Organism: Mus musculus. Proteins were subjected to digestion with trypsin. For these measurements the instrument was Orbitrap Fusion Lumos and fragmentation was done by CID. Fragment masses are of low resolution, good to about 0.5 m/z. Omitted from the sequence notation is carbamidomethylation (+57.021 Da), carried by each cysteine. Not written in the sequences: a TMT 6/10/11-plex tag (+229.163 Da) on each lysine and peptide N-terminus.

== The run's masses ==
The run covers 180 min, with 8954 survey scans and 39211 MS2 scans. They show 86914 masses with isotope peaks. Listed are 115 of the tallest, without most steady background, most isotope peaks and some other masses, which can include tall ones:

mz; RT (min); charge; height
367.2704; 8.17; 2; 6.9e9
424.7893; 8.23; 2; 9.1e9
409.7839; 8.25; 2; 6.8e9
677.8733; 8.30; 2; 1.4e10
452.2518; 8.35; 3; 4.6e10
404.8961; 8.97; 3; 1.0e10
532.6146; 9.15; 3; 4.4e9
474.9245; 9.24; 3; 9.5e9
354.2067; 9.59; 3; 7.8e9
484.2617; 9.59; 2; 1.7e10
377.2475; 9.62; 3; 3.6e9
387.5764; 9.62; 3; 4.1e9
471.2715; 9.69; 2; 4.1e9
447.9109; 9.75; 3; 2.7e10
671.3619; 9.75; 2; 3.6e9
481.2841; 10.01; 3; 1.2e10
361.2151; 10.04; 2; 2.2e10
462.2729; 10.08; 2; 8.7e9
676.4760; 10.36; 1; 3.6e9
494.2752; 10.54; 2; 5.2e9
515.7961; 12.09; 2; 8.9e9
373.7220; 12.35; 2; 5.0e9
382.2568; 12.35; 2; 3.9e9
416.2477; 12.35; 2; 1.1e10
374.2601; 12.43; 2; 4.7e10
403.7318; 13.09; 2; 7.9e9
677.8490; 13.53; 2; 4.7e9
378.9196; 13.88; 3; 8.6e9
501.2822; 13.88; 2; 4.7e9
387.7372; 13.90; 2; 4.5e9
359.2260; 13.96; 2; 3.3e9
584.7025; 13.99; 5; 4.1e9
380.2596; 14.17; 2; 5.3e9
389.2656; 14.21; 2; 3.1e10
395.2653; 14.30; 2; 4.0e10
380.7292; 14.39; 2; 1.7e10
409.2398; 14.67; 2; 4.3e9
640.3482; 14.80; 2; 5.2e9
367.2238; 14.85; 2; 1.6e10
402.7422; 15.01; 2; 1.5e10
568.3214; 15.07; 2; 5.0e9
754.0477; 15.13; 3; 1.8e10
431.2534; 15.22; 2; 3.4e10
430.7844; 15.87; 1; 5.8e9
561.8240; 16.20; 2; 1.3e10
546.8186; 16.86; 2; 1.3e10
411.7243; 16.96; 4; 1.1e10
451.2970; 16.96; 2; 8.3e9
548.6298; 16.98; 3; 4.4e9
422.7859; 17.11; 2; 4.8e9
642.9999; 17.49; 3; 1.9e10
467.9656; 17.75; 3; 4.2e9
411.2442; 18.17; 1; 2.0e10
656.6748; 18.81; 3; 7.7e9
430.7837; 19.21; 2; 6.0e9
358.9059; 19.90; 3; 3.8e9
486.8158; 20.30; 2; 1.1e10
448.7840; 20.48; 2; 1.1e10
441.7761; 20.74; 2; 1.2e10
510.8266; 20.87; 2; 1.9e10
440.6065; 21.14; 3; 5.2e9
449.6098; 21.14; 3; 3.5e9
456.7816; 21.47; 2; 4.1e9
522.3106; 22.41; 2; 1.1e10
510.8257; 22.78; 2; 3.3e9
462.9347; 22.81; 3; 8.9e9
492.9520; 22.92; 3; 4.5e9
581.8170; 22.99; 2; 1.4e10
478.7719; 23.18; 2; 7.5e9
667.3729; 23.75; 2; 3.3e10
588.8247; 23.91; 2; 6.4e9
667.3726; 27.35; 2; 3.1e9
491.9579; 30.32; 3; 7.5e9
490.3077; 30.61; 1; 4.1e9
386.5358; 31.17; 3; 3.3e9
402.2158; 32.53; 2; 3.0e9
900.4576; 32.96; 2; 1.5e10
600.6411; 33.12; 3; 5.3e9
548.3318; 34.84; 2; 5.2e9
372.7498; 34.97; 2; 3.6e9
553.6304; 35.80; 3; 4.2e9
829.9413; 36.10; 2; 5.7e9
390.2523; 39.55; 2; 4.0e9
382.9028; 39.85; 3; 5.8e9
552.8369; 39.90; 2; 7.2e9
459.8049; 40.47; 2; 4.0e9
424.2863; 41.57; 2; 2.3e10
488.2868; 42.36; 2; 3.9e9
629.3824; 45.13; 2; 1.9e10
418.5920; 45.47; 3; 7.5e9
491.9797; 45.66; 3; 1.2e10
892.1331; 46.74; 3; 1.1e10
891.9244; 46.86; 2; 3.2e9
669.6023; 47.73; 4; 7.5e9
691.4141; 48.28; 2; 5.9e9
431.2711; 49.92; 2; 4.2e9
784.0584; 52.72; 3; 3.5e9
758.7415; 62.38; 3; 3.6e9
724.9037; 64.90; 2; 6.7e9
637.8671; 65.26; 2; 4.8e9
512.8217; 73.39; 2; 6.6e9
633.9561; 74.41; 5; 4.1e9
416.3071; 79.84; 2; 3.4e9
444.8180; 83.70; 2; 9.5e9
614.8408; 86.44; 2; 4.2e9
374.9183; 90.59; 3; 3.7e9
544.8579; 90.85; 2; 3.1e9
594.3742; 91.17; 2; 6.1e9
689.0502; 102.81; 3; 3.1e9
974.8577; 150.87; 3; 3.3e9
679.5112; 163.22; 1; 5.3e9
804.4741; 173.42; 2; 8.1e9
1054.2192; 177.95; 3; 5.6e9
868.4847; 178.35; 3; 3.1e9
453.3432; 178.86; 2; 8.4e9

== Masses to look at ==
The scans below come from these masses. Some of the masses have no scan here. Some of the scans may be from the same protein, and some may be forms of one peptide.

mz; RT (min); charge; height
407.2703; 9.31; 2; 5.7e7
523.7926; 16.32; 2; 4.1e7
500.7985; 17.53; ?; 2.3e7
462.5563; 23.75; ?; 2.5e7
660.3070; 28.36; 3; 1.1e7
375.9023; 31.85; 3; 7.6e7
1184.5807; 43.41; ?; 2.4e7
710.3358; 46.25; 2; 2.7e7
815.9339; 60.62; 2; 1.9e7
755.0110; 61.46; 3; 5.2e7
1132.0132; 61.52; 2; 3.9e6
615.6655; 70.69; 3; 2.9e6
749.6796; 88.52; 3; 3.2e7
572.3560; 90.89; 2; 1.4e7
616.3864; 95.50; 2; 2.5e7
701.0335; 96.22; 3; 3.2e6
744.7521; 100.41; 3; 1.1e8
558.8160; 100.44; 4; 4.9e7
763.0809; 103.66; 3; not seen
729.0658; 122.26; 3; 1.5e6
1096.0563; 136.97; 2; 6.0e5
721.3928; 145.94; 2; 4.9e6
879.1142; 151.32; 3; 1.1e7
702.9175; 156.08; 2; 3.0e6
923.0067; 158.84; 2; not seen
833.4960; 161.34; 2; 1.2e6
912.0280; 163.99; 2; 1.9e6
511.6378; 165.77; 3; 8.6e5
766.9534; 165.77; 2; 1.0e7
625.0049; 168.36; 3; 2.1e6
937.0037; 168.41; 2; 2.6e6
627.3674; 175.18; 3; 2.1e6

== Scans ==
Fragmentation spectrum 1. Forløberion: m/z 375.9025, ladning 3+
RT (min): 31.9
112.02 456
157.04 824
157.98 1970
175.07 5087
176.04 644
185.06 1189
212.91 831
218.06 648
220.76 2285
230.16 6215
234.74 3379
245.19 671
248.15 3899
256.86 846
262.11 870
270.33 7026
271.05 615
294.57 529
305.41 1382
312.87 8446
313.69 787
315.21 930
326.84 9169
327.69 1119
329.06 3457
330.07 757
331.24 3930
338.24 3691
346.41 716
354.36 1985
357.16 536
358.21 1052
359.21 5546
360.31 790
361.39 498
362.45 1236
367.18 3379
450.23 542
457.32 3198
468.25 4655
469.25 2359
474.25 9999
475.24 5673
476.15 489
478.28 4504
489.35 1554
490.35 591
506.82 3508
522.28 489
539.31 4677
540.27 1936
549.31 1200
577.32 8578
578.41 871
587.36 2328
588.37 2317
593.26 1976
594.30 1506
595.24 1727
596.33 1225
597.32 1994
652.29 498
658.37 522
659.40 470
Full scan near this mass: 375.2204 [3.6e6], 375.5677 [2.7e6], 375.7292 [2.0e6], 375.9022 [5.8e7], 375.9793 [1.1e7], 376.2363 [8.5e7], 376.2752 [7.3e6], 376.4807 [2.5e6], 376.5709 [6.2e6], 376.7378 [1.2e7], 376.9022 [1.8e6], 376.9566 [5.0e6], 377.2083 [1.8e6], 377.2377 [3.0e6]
Peptide call: THAIVISR (0.95)
Peak identities:
ion	m/z
y1	175.07
y2	262.11
y4	474.25
y5	587.36
y6	658.37
b1	331.24
b2	468.25
b2^2+	234.74
b3	539.31
b3^2+	270.33
b4	652.29
b4^2+	326.84
y2-NH3	245.19
y3-H2O	357.16
y3-NH3	358.21
b2-H2O	450.23
b3 13C	540.27

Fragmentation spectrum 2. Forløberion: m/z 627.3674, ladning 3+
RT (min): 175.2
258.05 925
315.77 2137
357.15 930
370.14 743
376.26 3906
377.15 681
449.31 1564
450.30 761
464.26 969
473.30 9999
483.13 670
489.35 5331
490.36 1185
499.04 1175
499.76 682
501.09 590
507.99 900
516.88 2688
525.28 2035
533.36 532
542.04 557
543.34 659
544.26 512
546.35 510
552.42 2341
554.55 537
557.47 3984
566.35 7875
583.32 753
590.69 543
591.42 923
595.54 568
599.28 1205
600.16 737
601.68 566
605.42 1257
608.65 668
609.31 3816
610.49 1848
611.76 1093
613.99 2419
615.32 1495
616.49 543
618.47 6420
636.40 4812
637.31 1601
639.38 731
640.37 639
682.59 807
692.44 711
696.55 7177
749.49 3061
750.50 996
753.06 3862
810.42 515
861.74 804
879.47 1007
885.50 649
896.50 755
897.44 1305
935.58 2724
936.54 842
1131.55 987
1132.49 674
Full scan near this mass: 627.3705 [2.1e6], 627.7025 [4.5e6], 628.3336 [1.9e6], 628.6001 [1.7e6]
Peptide call: REDSLDSVLFLK (0.99)
Peak identities:
ion	m/z
y1	376.26
y2	489.35
y3	636.40
y4	749.49
y6	935.58
b2^2+	258.05
b3^2+	315.77
b6^2+	473.30
b8	1131.55
b8^2+	566.35
b10^2+	696.55
b11^2+	753.06
y3-H2O	618.47
b6-H2O^2+	464.26
b8-H2O^2+	557.47
b9-H2O^2+	613.99
b7^2+ or y7-H2O^2+	516.88
y1 13C	377.15
y2 13C	490.36
y3 13C	637.31
y4 13C	750.50
y6 13C	936.54
b8 13C	1132.49

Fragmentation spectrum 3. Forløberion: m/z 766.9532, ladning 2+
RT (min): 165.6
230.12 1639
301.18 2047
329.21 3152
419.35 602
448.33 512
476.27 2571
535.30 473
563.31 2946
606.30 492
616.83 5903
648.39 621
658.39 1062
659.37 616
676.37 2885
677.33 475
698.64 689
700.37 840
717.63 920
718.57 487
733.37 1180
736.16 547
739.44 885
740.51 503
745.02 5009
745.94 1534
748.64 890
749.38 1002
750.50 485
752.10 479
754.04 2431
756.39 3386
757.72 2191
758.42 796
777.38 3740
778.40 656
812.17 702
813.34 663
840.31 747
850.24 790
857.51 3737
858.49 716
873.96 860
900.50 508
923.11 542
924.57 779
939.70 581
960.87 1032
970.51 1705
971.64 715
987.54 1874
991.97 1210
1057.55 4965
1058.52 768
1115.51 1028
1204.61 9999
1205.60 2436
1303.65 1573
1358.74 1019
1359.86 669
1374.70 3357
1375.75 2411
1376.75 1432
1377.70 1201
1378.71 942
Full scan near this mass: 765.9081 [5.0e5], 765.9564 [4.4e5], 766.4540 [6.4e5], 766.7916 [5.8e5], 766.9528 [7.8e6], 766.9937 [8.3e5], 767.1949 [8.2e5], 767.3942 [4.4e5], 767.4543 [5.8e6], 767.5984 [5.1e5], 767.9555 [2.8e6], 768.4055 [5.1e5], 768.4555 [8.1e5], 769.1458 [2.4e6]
Peptide call: VFSLTPIQSGVR (0.99)
Peak identities:
ion	m/z
y7	756.39
y8	857.51
y9	970.51
y10	1057.55
y11	1204.61
b1	329.21
b2	476.27
b3	563.31
b4	676.37
b5	777.38
b7	987.54
b8	1115.51
b11	1358.74
y7-NH3	739.44
b4-H2O	658.39
a1	301.18
a2	448.33
a3	535.30
a4	648.39
a5	749.38
p-H2O^2+	757.72
b4 13C	677.33
y7-NH3 13C	740.51
b5 13C	778.40
y8 13C	858.49
y9 13C	971.64
y10 13C	1058.52
y11 13C	1205.60
b11 13C	1359.86

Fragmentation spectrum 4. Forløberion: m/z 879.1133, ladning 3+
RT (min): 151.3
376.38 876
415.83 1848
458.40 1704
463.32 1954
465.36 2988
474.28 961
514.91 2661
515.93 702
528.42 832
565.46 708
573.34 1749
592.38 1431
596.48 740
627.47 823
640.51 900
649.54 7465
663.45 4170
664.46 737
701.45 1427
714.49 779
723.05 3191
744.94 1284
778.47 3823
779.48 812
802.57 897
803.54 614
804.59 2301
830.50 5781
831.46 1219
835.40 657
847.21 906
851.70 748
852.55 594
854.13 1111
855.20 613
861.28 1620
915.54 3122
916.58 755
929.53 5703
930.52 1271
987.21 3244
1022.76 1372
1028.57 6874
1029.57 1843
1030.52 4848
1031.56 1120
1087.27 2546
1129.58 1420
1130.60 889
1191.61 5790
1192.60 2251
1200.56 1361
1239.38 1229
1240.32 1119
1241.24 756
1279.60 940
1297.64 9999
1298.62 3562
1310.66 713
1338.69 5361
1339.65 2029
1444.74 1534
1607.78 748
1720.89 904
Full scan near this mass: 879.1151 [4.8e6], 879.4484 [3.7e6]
Peptide call: DEVQEVVYFPAVDHDAESK (0.99)
Peak identities:
ion	m/z
y1	376.38
y2	463.32
y3	592.38
y4	663.45
y5	778.47
y6	915.54
y6^2+	458.40
y7	1030.52
y8	1129.58
y8^2+	565.46
y9	1200.56
y10	1297.64
y10^2+	649.54
y11	1444.74
y11^2+	723.05
y12	1607.78
y12^2+	804.59
y13^2+	854.13
b2	474.28
b3	573.34
b4	701.45
b5	830.50
b5^2+	415.83
b6^2+	465.36
b7	1028.57
b7^2+	514.91
b8	1191.61
b8^2+	596.48
b9	1338.69
b13	1720.89
b13^2+	861.28
b15^2+	987.21
b16^2+	1022.76
b17^2+	1087.27
y10-H2O^2+	640.51
b11-H2O^2+	744.94
b6 or b14^2+	929.53
y4 13C	664.46
y5 13C	779.48
b5 13C	831.46
y6 13C	916.58
b7 13C	1029.57
y7 13C	1031.56
b8 13C	1192.60
y10 13C	1298.62
b9 13C	1339.65

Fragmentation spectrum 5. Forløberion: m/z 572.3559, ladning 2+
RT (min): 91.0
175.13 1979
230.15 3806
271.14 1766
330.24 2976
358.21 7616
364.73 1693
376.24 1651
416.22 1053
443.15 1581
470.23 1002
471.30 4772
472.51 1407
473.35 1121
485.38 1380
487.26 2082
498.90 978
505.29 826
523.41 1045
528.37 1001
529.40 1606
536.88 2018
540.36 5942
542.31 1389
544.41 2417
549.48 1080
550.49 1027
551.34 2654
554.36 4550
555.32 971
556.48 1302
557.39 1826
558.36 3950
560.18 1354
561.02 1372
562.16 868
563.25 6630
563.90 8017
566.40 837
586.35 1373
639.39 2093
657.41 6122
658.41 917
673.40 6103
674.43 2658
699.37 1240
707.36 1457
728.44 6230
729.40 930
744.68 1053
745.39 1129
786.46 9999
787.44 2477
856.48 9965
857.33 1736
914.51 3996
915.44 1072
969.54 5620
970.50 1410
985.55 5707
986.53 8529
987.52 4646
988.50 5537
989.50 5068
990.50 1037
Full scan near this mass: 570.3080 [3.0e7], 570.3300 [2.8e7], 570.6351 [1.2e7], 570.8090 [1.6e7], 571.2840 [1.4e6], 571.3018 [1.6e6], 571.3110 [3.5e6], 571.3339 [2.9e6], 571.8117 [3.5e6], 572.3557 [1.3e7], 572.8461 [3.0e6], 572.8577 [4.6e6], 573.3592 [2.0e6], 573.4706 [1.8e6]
Peptide call: QLSVAQLR (0.99)
Peak identities:
ion	m/z
y1	175.13
y3	416.22
y4	487.26
y5	586.35
y6	673.40
y7	786.46
b1	358.21
b2	471.30
b3	558.36
b4	657.41
b5	728.44
b6	856.48
b7	969.54
y2-NH3	271.14
y4-NH3	470.23
b3-H2O	540.36
b4-H2O	639.39
a1	330.24
p-H2O^2+	563.25
b4 13C	658.41
y6 13C	674.43
b5 13C	729.40
y7 13C	787.44
b6 13C	857.33
b7 13C	970.50

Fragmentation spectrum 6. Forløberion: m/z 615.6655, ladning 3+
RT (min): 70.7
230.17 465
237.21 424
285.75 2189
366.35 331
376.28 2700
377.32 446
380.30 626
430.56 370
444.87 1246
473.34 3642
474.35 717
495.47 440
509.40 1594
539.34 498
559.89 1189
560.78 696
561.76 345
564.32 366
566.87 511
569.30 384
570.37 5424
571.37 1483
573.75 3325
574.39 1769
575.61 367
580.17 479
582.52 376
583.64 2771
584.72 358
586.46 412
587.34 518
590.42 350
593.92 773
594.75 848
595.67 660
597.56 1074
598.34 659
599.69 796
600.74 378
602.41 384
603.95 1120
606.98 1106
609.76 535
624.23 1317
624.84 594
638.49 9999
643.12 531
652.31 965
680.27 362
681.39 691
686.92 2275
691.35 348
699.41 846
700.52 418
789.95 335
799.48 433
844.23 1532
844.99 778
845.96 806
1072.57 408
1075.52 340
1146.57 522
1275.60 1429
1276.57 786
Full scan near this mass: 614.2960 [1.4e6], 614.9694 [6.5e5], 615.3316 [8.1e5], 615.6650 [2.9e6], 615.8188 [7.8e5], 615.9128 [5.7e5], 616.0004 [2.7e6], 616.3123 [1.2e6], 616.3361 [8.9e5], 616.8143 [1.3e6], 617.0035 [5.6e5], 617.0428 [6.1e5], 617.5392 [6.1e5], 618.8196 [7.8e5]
Peptide call: RMLEEEEEPPK (0.99)
Peak identities:
ion	m/z
y1	376.28
y2	473.34
y2^2+	237.21
y3	570.37
y3^2+	285.75
y4	699.41
b4^2+	380.30
b5^2+	444.87
b6^2+	509.40
b7	1146.57
b7^2+	573.75
b8	1275.60
b8^2+	638.49
b9^2+	686.92
y4-H2O	681.39
a3	602.41
y1 13C	377.32
y2 13C	474.35
y3 13C	571.37
y4 13C	700.52
b8 13C	1276.57

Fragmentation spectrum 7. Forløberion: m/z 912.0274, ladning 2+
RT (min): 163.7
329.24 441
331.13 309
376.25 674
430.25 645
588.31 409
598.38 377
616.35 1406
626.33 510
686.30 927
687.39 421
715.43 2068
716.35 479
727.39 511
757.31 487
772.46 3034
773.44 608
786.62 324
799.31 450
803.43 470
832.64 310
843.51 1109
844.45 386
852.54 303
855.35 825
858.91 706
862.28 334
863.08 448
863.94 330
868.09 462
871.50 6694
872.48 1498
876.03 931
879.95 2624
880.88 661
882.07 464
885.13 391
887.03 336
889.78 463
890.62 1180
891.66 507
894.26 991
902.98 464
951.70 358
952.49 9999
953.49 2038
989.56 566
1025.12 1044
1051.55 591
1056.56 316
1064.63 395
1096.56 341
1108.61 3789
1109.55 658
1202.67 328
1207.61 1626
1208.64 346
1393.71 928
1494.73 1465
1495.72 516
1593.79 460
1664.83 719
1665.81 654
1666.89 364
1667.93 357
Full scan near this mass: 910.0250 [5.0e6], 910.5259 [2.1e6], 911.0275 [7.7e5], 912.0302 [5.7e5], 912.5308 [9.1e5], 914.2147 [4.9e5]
Peptide call: VTWVGVPGATSYK (0.99)
Peak identities:
ion	m/z
y1	376.25
y3	626.33
y4	727.39
y6	855.35
y7	952.49
y8	1051.55
y9	1108.61
y10	1207.61
y11	1393.71
y12	1494.73
b1	329.24
b2	430.25
b3	616.35
b4	715.43
b5	772.46
b6	871.50
b9	1096.56
b3-H2O	598.38
a3	588.31
a6	843.51
p-H2O^2+	902.98
b4 13C	716.35
b5 13C	773.44
b6 13C	872.48
y7 13C	953.49
y9 13C	1109.55
y10 13C	1208.64
y12 13C	1495.72

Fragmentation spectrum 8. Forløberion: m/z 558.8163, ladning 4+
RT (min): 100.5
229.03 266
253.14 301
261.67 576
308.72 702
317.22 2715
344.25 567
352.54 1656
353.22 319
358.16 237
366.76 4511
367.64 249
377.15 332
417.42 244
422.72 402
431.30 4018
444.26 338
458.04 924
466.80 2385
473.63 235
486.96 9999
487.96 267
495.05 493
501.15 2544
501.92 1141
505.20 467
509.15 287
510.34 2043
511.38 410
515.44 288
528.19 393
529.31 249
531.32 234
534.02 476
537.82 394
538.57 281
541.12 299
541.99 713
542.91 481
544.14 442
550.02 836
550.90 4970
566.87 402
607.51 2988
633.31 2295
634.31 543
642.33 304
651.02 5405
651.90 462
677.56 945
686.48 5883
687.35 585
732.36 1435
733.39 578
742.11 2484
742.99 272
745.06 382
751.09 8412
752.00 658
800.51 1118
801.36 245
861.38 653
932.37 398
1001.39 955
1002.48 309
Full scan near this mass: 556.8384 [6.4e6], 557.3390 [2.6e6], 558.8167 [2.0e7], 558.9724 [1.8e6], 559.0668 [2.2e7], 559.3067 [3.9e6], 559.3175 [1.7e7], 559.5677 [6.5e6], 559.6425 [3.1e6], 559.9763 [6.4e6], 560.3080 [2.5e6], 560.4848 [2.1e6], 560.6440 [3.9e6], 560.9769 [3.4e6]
Peptide call: M[+15.9949]QQVEASLQPETLRK (0.99)
Peak identities:
ion	m/z
y6^2+	486.96
y7^2+	550.90
y8^2+	607.51
y9^2+	651.02
y10^2+	686.48
y10^3+	458.04
y11^2+	751.09
y12^2+	800.51
b1	377.15
b2	505.20
b3	633.31
b3^2+	317.22
b4	732.36
b4^2+	366.76
b5	861.38
b5^2+	431.30
b6	932.37
b6^2+	466.80
b7^2+	510.34
y10-H2O^2+	677.56
y11-H2O^2+	742.11
y11^3+ or b7-H2O^2+	501.15
b3 13C	634.31
b4 13C	733.39

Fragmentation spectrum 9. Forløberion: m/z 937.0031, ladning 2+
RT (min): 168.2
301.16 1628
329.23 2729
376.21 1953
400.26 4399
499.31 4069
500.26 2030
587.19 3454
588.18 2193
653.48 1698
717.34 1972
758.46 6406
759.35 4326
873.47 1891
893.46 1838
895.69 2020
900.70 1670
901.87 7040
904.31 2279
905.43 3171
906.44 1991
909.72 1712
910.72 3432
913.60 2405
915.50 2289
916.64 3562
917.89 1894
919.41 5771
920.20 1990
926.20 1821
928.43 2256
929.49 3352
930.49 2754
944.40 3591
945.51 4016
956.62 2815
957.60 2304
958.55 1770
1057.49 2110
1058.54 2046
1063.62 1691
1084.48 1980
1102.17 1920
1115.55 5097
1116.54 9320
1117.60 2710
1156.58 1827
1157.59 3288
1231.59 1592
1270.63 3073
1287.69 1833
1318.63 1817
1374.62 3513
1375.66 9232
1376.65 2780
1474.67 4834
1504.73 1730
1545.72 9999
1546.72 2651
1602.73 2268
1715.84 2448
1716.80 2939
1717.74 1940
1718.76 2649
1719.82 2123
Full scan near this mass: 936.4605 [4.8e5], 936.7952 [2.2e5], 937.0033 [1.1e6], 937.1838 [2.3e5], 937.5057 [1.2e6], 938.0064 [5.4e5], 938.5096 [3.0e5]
Peptide call: VAVGSDADLVIW[+31.9898]NPR (0.85)
Peak identities:
ion	m/z
y5	717.34
y7	929.49
y9	1115.55
y12	1374.62
b1	329.23
b2	400.26
b3	499.31
b6	758.46
b8	944.40
b9	1057.49
b10	1156.58
y4-NH3	587.19
a1	301.16

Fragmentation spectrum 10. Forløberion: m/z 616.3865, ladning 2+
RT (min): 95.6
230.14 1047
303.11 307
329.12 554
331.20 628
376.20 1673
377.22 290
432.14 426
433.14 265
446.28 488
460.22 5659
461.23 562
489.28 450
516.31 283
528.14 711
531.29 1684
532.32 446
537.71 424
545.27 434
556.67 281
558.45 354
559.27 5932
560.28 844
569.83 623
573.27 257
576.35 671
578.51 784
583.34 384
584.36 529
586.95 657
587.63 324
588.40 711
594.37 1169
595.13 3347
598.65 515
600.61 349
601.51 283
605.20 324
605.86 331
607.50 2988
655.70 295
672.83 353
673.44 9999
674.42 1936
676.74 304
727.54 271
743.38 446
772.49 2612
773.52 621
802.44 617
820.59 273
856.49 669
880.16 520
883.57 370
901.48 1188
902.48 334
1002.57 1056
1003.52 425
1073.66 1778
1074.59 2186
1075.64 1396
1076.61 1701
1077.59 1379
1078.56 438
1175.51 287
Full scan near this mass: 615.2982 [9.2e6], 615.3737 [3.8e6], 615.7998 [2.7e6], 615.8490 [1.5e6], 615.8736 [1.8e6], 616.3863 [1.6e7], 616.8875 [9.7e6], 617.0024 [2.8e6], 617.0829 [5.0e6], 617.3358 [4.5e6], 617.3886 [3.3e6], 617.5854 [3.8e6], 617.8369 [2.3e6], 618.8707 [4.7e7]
Peptide call: TEVPSLK (0.99)
Peak identities:
ion	m/z
y1	376.20
y2	489.28
y3	576.35
y4	673.44
y5	772.49
y6	901.48
b1	331.20
b2	460.22
b3	559.27
b5	743.38
b6	856.49
y6-H2O	883.57
a1	303.11
a2	432.14
a3	531.29
p-H2O^2+	607.50
y1 13C	377.22
b2 13C	461.23
b3 13C	560.28
y4 13C	674.42
y5 13C	773.52
y6 13C	902.48

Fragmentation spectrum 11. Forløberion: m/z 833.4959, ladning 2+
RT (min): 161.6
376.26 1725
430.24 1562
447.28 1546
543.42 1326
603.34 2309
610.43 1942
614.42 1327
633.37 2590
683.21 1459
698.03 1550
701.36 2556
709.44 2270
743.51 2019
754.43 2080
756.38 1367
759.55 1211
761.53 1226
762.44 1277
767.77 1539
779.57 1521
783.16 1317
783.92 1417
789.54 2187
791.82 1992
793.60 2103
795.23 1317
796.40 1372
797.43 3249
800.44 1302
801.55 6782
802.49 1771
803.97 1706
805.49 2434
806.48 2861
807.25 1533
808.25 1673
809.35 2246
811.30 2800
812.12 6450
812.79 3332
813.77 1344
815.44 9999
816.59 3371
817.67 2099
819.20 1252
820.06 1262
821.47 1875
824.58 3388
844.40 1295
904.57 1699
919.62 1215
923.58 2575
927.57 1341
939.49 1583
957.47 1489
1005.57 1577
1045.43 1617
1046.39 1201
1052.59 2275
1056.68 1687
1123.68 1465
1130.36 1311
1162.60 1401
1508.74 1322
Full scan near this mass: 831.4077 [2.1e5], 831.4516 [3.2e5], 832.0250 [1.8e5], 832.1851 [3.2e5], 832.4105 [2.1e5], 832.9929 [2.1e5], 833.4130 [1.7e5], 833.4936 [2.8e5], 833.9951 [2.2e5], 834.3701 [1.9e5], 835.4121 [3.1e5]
Peptide call: AELAETIVYAK (0.99)
Peak identities:
ion	m/z
y1	376.26
y2	447.28
y3	610.43
y4	709.44
y6	923.58
y7	1052.59
y8	1123.68
b2	430.24
b3	543.42
b4	614.42
b5	743.51
b6	844.40
b7	957.47
b8	1056.68
y5-NH3	805.49
b7-H2O	939.49
p-H2O^2+	824.58

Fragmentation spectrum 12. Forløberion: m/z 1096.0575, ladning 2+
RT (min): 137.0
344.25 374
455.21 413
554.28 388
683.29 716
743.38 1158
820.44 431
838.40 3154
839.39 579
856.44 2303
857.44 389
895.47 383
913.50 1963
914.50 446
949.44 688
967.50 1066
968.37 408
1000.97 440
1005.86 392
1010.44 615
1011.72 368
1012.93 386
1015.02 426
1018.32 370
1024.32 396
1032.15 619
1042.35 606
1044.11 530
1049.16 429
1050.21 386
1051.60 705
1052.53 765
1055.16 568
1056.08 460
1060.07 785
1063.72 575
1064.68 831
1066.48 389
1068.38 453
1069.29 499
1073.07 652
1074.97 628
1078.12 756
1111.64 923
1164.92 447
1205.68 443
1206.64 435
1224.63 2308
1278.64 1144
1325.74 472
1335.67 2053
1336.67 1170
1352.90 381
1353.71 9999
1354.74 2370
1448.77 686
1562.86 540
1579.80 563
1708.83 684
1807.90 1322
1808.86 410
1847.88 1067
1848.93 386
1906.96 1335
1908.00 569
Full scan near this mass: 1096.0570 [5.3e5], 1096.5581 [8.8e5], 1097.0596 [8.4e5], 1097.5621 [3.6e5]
Peptide call: NPSTNLGPTLEPEEVVEH (0.99)
Peak identities:
ion	m/z
y7	838.40
y8	967.50
y11	1278.64
y12	1335.67
y13	1448.77
y17	1847.88
b1	344.25
b5	743.38
b6	856.44
b7	913.50
b8	1010.44
b9	1111.64
b10	1224.63
b11	1353.71
b13	1579.80
b14	1708.83
b15	1807.90
b16	1906.96
y7-H2O	820.44
y8-H2O	949.44
b7-H2O	895.47
a11	1325.74
b6 13C	857.44
b7 13C	914.50
y8 13C	968.37
b11 13C	1354.74
b15 13C	1808.86
y17 13C	1848.93
b16 13C	1908.00

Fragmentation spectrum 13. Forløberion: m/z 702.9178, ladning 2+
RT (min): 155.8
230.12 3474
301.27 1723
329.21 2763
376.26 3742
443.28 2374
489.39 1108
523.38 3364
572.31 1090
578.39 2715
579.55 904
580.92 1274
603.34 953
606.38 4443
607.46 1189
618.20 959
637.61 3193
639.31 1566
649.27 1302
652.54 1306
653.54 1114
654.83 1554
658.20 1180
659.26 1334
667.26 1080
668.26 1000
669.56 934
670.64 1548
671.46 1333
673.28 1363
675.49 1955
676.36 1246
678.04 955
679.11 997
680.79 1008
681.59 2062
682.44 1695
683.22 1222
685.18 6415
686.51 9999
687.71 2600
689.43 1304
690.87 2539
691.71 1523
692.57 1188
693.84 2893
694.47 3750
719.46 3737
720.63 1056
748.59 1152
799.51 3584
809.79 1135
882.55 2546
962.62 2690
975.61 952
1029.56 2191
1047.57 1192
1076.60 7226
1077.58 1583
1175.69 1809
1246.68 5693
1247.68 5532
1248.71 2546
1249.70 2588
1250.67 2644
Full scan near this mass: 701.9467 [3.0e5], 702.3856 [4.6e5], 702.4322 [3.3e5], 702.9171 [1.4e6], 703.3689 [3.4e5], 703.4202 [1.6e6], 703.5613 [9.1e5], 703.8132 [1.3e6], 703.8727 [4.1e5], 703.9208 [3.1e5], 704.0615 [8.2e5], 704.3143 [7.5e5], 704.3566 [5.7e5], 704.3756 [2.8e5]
Peptide call: VNYIYFK (0.99)
Peak identities:
ion	m/z
y1	376.26
y2	523.38
y3	686.51
y4	799.51
y5	962.62
y6	1076.60
b1	329.21
b2	443.28
b3	606.38
b4	719.46
b5	882.55
b6	1029.56
a1	301.27
a3	578.39
p-H2O^2+	693.84
b3 13C	607.46
y3 13C	687.71
b4 13C	720.63
y6 13C	1077.58

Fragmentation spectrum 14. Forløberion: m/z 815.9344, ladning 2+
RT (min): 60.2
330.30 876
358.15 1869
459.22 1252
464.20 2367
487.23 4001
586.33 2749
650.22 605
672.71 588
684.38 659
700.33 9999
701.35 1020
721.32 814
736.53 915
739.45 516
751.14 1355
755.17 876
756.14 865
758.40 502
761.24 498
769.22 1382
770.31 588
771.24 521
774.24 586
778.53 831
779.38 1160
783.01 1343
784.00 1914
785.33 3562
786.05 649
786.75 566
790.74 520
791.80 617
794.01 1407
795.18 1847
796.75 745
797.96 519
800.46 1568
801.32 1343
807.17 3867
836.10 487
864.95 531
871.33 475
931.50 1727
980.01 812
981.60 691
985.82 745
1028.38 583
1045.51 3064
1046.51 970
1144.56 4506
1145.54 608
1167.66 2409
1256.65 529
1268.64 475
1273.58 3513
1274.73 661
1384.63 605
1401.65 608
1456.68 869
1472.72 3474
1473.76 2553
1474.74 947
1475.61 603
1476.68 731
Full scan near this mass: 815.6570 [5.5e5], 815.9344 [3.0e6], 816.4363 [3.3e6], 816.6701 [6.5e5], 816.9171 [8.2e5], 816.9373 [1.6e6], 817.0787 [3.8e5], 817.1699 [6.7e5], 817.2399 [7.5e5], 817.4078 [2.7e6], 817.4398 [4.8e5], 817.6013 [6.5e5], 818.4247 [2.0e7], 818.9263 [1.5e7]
Peptide call: QEVNIPAGETSTR (0.99)
Peak identities:
ion	m/z
y4	464.20
y6	650.22
y7	721.32
y9	931.50
y10	1045.51
y11	1144.56
y12	1273.58
b1	358.15
b2	487.23
b3	586.33
b4	700.33
b7	981.60
b9	1167.66
b10	1268.64
b12	1456.68
y10-NH3	1028.38
y12-NH3	1256.65
a1	330.30
a2	459.22
p-H2O^2+	807.17
b4 13C	701.35
y10 13C	1046.51
y11 13C	1145.54
y12 13C	1274.73

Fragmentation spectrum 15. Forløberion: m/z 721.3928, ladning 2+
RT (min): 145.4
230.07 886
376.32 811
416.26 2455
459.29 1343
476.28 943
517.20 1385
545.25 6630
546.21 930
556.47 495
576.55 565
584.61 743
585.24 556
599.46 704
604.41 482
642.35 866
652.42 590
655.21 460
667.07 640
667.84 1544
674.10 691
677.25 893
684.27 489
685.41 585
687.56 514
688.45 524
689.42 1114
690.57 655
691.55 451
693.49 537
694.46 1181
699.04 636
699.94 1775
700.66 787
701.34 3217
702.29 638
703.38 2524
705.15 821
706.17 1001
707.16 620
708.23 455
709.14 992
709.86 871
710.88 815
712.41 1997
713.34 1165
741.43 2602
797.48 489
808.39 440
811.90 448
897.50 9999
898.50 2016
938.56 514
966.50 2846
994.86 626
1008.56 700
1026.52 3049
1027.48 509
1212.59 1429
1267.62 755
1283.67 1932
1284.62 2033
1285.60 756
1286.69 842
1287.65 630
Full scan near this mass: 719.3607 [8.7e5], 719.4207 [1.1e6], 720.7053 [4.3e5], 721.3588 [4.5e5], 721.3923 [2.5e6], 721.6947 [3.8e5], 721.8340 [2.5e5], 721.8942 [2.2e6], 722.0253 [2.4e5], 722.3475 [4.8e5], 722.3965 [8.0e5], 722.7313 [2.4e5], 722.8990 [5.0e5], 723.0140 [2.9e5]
Peptide call: WEPVPGAPGFR (0.99)
Peak identities:
ion	m/z
y4	476.28
y6	604.41
y7	701.34
y9	897.50
y10	1026.52
b1	416.26
b2	545.25
b3	642.35
b4	741.43
b7	966.50
b10	1267.62
y4-NH3	459.29
y7-NH3	684.27
y10-H2O	1008.56
a2	517.20
a7	938.56
p-H2O^2+	712.41
b2 13C	546.21
y7 13C	702.29
y9 13C	898.50
y10 13C	1027.48

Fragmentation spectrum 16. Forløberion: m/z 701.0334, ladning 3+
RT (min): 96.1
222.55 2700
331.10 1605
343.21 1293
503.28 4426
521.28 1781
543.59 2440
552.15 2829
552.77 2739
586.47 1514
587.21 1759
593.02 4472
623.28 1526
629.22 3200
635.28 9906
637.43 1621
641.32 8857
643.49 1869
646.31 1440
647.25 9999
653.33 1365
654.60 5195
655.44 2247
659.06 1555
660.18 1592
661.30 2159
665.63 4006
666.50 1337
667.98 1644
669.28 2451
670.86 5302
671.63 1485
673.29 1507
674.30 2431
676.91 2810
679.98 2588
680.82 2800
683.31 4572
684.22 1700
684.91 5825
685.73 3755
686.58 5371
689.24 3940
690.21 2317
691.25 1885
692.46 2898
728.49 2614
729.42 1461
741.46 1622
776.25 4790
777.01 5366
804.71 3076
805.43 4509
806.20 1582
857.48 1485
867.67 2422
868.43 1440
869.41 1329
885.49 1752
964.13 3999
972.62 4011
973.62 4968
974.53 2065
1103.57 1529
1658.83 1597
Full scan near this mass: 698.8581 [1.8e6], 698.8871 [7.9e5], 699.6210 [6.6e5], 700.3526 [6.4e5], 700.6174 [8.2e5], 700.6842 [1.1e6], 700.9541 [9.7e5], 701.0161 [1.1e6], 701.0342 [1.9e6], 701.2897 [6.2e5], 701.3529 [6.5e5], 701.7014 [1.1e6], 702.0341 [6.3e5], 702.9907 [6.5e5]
Peptide call: LCPQCNTITAPGDLRR (0.90)
Peak identities:
ion	m/z
y2	331.10
y8	885.49
y15^3+	587.21
b1	343.21
b2	503.28
b4	728.49
b7	1103.57
b15^2+	964.13
b4 13C	729.42

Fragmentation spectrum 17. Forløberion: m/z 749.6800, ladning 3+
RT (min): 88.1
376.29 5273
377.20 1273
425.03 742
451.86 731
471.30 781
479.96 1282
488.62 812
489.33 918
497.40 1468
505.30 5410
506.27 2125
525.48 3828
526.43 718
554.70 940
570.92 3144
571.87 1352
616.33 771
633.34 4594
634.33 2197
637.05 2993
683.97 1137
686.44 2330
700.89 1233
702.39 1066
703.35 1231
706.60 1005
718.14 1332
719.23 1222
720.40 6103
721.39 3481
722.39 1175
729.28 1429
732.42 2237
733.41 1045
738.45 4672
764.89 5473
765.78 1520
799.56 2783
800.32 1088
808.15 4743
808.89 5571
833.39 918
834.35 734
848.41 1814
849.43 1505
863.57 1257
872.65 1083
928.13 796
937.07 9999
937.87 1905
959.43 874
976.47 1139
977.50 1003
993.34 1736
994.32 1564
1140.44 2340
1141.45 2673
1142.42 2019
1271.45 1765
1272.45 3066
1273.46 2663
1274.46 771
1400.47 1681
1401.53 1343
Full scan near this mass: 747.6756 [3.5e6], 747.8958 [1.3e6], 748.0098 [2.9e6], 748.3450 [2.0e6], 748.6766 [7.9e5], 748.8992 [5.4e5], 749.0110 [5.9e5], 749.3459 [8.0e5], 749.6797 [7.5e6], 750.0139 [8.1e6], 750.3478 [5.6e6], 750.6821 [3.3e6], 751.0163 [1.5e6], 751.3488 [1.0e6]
Peptide call: CAEENCFMQQSQEK (0.99)
Peak identities:
ion	m/z
y1	376.29
y2	505.30
y3	633.34
y4	720.40
y5	848.41
y5^2+	425.03
y6	976.47
y7^2+	554.70
y10^2+	764.89
b5	833.39
b6	993.34
b7	1140.44
b7^2+	570.92
b8	1271.45
b11^2+	808.15
y3-NH3	616.33
y4-H2O	702.39
y4-NH3	703.35
y6-NH3	959.43
y1 13C	377.20
y2 13C	506.27
y3 13C	634.33
y4 13C	721.39

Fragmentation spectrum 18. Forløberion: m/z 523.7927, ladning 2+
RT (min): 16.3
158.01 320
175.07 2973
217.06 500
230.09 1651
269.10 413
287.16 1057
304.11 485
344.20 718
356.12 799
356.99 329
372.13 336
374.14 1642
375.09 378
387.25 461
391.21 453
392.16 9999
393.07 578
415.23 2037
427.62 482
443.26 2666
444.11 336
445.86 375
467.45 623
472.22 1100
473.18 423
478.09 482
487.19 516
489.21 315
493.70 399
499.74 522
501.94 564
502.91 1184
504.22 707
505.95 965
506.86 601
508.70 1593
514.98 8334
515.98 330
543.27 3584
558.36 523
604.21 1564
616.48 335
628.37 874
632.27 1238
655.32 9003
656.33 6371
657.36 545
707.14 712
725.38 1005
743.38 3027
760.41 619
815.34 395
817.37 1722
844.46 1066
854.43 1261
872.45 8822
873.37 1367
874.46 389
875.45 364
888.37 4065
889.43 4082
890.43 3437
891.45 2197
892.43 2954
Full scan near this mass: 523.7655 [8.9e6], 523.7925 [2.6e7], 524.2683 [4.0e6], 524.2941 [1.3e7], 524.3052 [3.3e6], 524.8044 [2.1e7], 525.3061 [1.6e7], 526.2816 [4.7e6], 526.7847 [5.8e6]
Peptide call: GQGALSER (0.99)
Peak identities:
ion	m/z
y1	175.07
y2	304.11
y3	391.21
y4	504.22
y6	632.27
y7	760.41
b1	287.16
b2	415.23
b3	472.22
b4	543.27
b6	743.38
b7	872.45
y1-NH3	158.01
y3-NH3	374.14
y4-NH3	487.19
b6-H2O	725.38
b7-H2O	854.43
a2	387.25
a5	628.37
a7	844.46
p-H2O^2+	514.98
y3-NH3 13C	375.09
b3 13C	473.18
b7 13C	873.37

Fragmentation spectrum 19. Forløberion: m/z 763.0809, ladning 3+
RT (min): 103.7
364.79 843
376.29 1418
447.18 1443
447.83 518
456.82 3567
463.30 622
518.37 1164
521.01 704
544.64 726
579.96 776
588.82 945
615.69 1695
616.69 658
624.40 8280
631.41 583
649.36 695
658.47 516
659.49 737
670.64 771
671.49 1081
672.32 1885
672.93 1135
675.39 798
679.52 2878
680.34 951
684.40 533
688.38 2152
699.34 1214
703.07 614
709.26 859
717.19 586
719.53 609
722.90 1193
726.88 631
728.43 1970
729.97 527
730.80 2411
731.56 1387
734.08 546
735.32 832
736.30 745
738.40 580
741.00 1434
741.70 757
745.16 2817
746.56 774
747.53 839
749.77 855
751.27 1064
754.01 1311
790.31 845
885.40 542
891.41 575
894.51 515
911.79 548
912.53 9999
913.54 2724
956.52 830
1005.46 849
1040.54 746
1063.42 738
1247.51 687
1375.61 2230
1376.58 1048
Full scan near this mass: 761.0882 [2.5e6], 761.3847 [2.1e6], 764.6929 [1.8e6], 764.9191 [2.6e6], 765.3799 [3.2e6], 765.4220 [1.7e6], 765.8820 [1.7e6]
Peptide call: LSSSADTNGNAQPSPLAAK (0.99)
Peak identities:
ion	m/z
y1	376.29
y2	447.18
y3	518.37
y4	631.41
y5	728.43
y5^2+	364.79
y7	912.53
y7^2+	456.82
y8	1040.54
y8^2+	521.01
y12^2+	699.34
y13^2+	749.77
b5	675.39
b6	790.31
b7	891.41
b8	1005.46
b10^2+	588.82
b11	1247.51
b11^2+	624.40
b12	1375.61
b12^2+	688.38
b16^2+	885.40
b18^2+	956.52
y7-H2O	894.51
b12-H2O^2+	679.52
y7 13C	913.54
b12 13C	1376.58

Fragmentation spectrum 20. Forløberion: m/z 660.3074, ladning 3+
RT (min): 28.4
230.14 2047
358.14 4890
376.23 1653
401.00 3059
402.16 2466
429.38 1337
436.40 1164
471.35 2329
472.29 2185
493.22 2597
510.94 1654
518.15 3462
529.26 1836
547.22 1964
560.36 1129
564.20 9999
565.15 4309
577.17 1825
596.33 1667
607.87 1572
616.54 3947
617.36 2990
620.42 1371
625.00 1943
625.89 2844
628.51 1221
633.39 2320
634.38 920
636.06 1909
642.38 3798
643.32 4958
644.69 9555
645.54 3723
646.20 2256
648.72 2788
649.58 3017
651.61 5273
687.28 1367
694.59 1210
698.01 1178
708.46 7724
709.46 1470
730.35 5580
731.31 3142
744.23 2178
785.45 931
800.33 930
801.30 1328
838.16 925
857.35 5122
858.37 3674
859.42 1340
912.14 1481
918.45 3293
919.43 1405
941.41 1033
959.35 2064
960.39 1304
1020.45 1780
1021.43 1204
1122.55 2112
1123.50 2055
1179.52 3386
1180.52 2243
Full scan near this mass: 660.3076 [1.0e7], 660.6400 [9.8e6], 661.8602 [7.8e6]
Peptide call: QCPDQTYGHVATGCR (0.99)
Peak identities:
ion	m/z
y4	493.22
y5	564.20
y7	800.33
y7^2+	401.00
y8	857.35
y8^2+	429.38
y9	1020.45
y9^2+	510.94
b1	358.14
b2	518.15
b4	730.35
b6	959.35
b7	1122.55
b8	1179.52
b10^2+	708.46
y5-NH3	547.22
b6-H2O	941.41
b12-H2O^2+	785.45
y5 13C	565.15
b6 13C	960.39
y9 13C	1021.43
b8 13C	1180.52

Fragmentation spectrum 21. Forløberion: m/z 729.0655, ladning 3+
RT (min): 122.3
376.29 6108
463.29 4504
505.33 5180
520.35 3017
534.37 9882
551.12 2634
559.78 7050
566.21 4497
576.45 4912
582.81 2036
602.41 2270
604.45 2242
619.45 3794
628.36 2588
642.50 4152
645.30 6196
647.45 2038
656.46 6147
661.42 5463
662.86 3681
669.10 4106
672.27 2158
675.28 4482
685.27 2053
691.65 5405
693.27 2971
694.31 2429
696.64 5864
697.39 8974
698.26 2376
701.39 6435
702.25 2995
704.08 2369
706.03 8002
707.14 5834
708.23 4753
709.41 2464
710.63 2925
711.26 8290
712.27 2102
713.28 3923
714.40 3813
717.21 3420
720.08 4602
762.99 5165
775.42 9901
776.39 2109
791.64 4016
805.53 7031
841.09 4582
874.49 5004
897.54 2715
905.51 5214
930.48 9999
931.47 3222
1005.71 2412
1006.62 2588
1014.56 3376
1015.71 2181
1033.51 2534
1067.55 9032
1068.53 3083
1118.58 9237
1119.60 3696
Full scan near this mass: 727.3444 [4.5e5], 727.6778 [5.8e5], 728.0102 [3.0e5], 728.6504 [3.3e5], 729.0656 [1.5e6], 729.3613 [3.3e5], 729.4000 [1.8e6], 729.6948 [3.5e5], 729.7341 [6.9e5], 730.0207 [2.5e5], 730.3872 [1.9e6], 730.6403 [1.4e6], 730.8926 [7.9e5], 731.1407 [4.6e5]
Peptide call: QMLQAEHPFVNGVEK (0.99)
Peak identities:
ion	m/z
y1	376.29
y2	505.33
y3	604.45
y4	661.42
y5	775.42
y6	874.49
y8	1118.58
y8^2+	559.78
y9^2+	628.36
y10^2+	693.27
b3	602.41
b6	930.48
b7	1067.55
b7^2+	534.37
b8^2+	582.81
b9^2+	656.46
b10^2+	706.03
b11^2+	762.99
b12^2+	791.64
b13^2+	841.09
b14^2+	905.51
b9-H2O^2+	647.45
y5 13C	776.39
b6 13C	931.47
b7 13C	1068.53
y8 13C	1119.60

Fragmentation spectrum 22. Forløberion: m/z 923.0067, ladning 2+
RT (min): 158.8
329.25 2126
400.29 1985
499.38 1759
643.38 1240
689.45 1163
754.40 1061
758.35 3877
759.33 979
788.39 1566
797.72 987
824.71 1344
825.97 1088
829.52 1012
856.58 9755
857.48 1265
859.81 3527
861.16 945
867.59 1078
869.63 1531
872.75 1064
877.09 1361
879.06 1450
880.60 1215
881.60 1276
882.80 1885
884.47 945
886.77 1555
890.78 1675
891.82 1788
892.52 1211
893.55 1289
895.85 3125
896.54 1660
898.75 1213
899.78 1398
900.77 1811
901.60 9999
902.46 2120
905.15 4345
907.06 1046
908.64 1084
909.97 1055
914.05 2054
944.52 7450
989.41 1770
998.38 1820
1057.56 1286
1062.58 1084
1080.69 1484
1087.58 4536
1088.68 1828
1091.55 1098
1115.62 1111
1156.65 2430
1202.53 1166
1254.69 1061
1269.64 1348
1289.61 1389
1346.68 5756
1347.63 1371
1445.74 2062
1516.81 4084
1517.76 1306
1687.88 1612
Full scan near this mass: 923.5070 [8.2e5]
Relative to scan 9, this peptide measures about 27.99 Da lighter. Recurring here: scan 9's b1, b2, b3, b6, b8, b9 and b10. Moved by the same mass: that scan's y5 to 689.45, y7 to 901.60, y9 to 1087.58, y12 to 1346.68.
Peptide call: VAVGSDADLVIW[+3.9949]NPR (0.85)
Peak identities:
ion	m/z
y5	689.45
y6	788.39
y7	901.60
y9	1087.58
y10	1202.53
y11	1289.61
y12	1346.68
y13	1445.74
y14	1516.81
b1	329.25
b2	400.29
b3	499.38
b5	643.38
b6	758.35
b7	829.52
b8	944.52
b9	1057.56
b10	1156.65
b11	1269.64
y7-NH3	884.47
p-H2O^2+	914.05
b6 13C	759.33
y7 13C	902.46
y9 13C	1088.68
y12 13C	1347.63
y14 13C	1517.76

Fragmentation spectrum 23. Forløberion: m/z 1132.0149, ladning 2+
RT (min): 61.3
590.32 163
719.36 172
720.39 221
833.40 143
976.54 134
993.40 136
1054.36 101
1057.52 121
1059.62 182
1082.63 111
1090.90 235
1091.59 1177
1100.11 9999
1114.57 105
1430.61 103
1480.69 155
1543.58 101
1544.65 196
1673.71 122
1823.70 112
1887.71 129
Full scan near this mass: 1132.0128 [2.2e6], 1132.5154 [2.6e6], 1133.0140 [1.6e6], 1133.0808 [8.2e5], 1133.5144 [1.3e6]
Relative to scan 17, the neutral mass is about 16.00 Da heavier. Shared peaks include that scan's b5, b6, y4 and y6.
Peptide call: CAEENCFM[+15.9949]QQSQEK (0.90)
Peak identities:
ion	m/z
y4	720.39
y6	976.54
b5	833.40
b6	993.40
b10	1543.58
b13	1887.71

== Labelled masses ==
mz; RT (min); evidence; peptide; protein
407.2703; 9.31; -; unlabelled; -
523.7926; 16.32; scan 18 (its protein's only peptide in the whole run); GQGALSER; Reep1 (rests on one peptide)
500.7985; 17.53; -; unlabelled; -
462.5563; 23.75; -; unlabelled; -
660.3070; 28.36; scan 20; QCPDQTYGHVATGCR; Lamb3
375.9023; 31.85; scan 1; THAIVISR; Scrn1
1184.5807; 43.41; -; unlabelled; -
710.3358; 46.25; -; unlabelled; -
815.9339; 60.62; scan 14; QEVNIPAGETSTR; Col7a1
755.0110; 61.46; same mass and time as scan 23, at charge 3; CAEENCFM[+15.9949]QQSQEK; C3
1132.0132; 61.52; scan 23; CAEENCFM[+15.9949]QQSQEK; C3
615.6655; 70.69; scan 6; RMLEEEEEPPK; Hnmt
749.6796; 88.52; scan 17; CAEENCFMQQSQEK; C3
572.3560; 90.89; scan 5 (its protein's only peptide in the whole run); QLSVAQLR; Naalad2 (rests on one peptide)
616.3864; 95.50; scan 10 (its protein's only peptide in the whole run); TEVPSLK; Erich5 (rests on one peptide)
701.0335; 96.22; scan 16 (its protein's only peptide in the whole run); LCPQCNTITAPGDLRR; Rnf220 (rests on one peptide)
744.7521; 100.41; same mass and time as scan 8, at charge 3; M[+15.9949]QQVEASLQPETLRK; Serpina3m (or a close relative)
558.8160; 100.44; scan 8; M[+15.9949]QQVEASLQPETLRK; Serpina3m (or a close relative)
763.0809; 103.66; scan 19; LSSSADTNGNAQPSPLAAK; Sorbs1
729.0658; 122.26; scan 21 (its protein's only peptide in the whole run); QMLQAEHPFVNGVEK; Cdr2 (rests on one peptide)
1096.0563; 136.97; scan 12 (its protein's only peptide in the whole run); NPSTNLGPTLEPEEVVEH; Hsd17b11 (rests on one peptide)
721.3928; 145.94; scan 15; WEPVPGAPGFR; Col7a1
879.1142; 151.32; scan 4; DEVQEVVYFPAVDHDAESK; Scrn1
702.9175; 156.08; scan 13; VNYIYFK; Serpina3m (or a close relative)
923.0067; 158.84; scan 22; VAVGSDADLVIW[+3.9949]NPR; Dpysl4
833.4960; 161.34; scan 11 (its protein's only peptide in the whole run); AELAETIVYAK; Ccdc3 (rests on one peptide)
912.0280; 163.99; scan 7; VTWVGVPGATSYK; Col7a1
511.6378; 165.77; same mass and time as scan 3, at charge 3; VFSLTPIQSGVR; Col7a1
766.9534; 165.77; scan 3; VFSLTPIQSGVR; Col7a1
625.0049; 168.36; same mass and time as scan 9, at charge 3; VAVGSDADLVIW[+31.9898]NPR; Dpysl4
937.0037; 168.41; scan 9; VAVGSDADLVIW[+31.9898]NPR; Dpysl4
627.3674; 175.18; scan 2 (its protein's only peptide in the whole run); REDSLDSVLFLK; Cul4a (or a close relative) (rests on one peptide)

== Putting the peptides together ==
- Scans 1 and 4: 2 peptides of Secernin-1 (Scrn1, Q9CZC8). These scans cover residues 33-51 and 65-72 of its 414 residues.
- Scans 3, 7, 14 and 15: 4 peptides of Collagen alpha-1(VII) chain (Col7a1, Q63870). These scans cover residues 282-294, 795-807, 888-898 and 1026-1037 of its 2944 residues.
- Scans 8 and 13: 2 peptides of Serine protease inhibitor A3M (Serpina3m, Q03734). These scans cover residues 206-212 and 282-296 of its 418 residues. Each could also come from a close relative.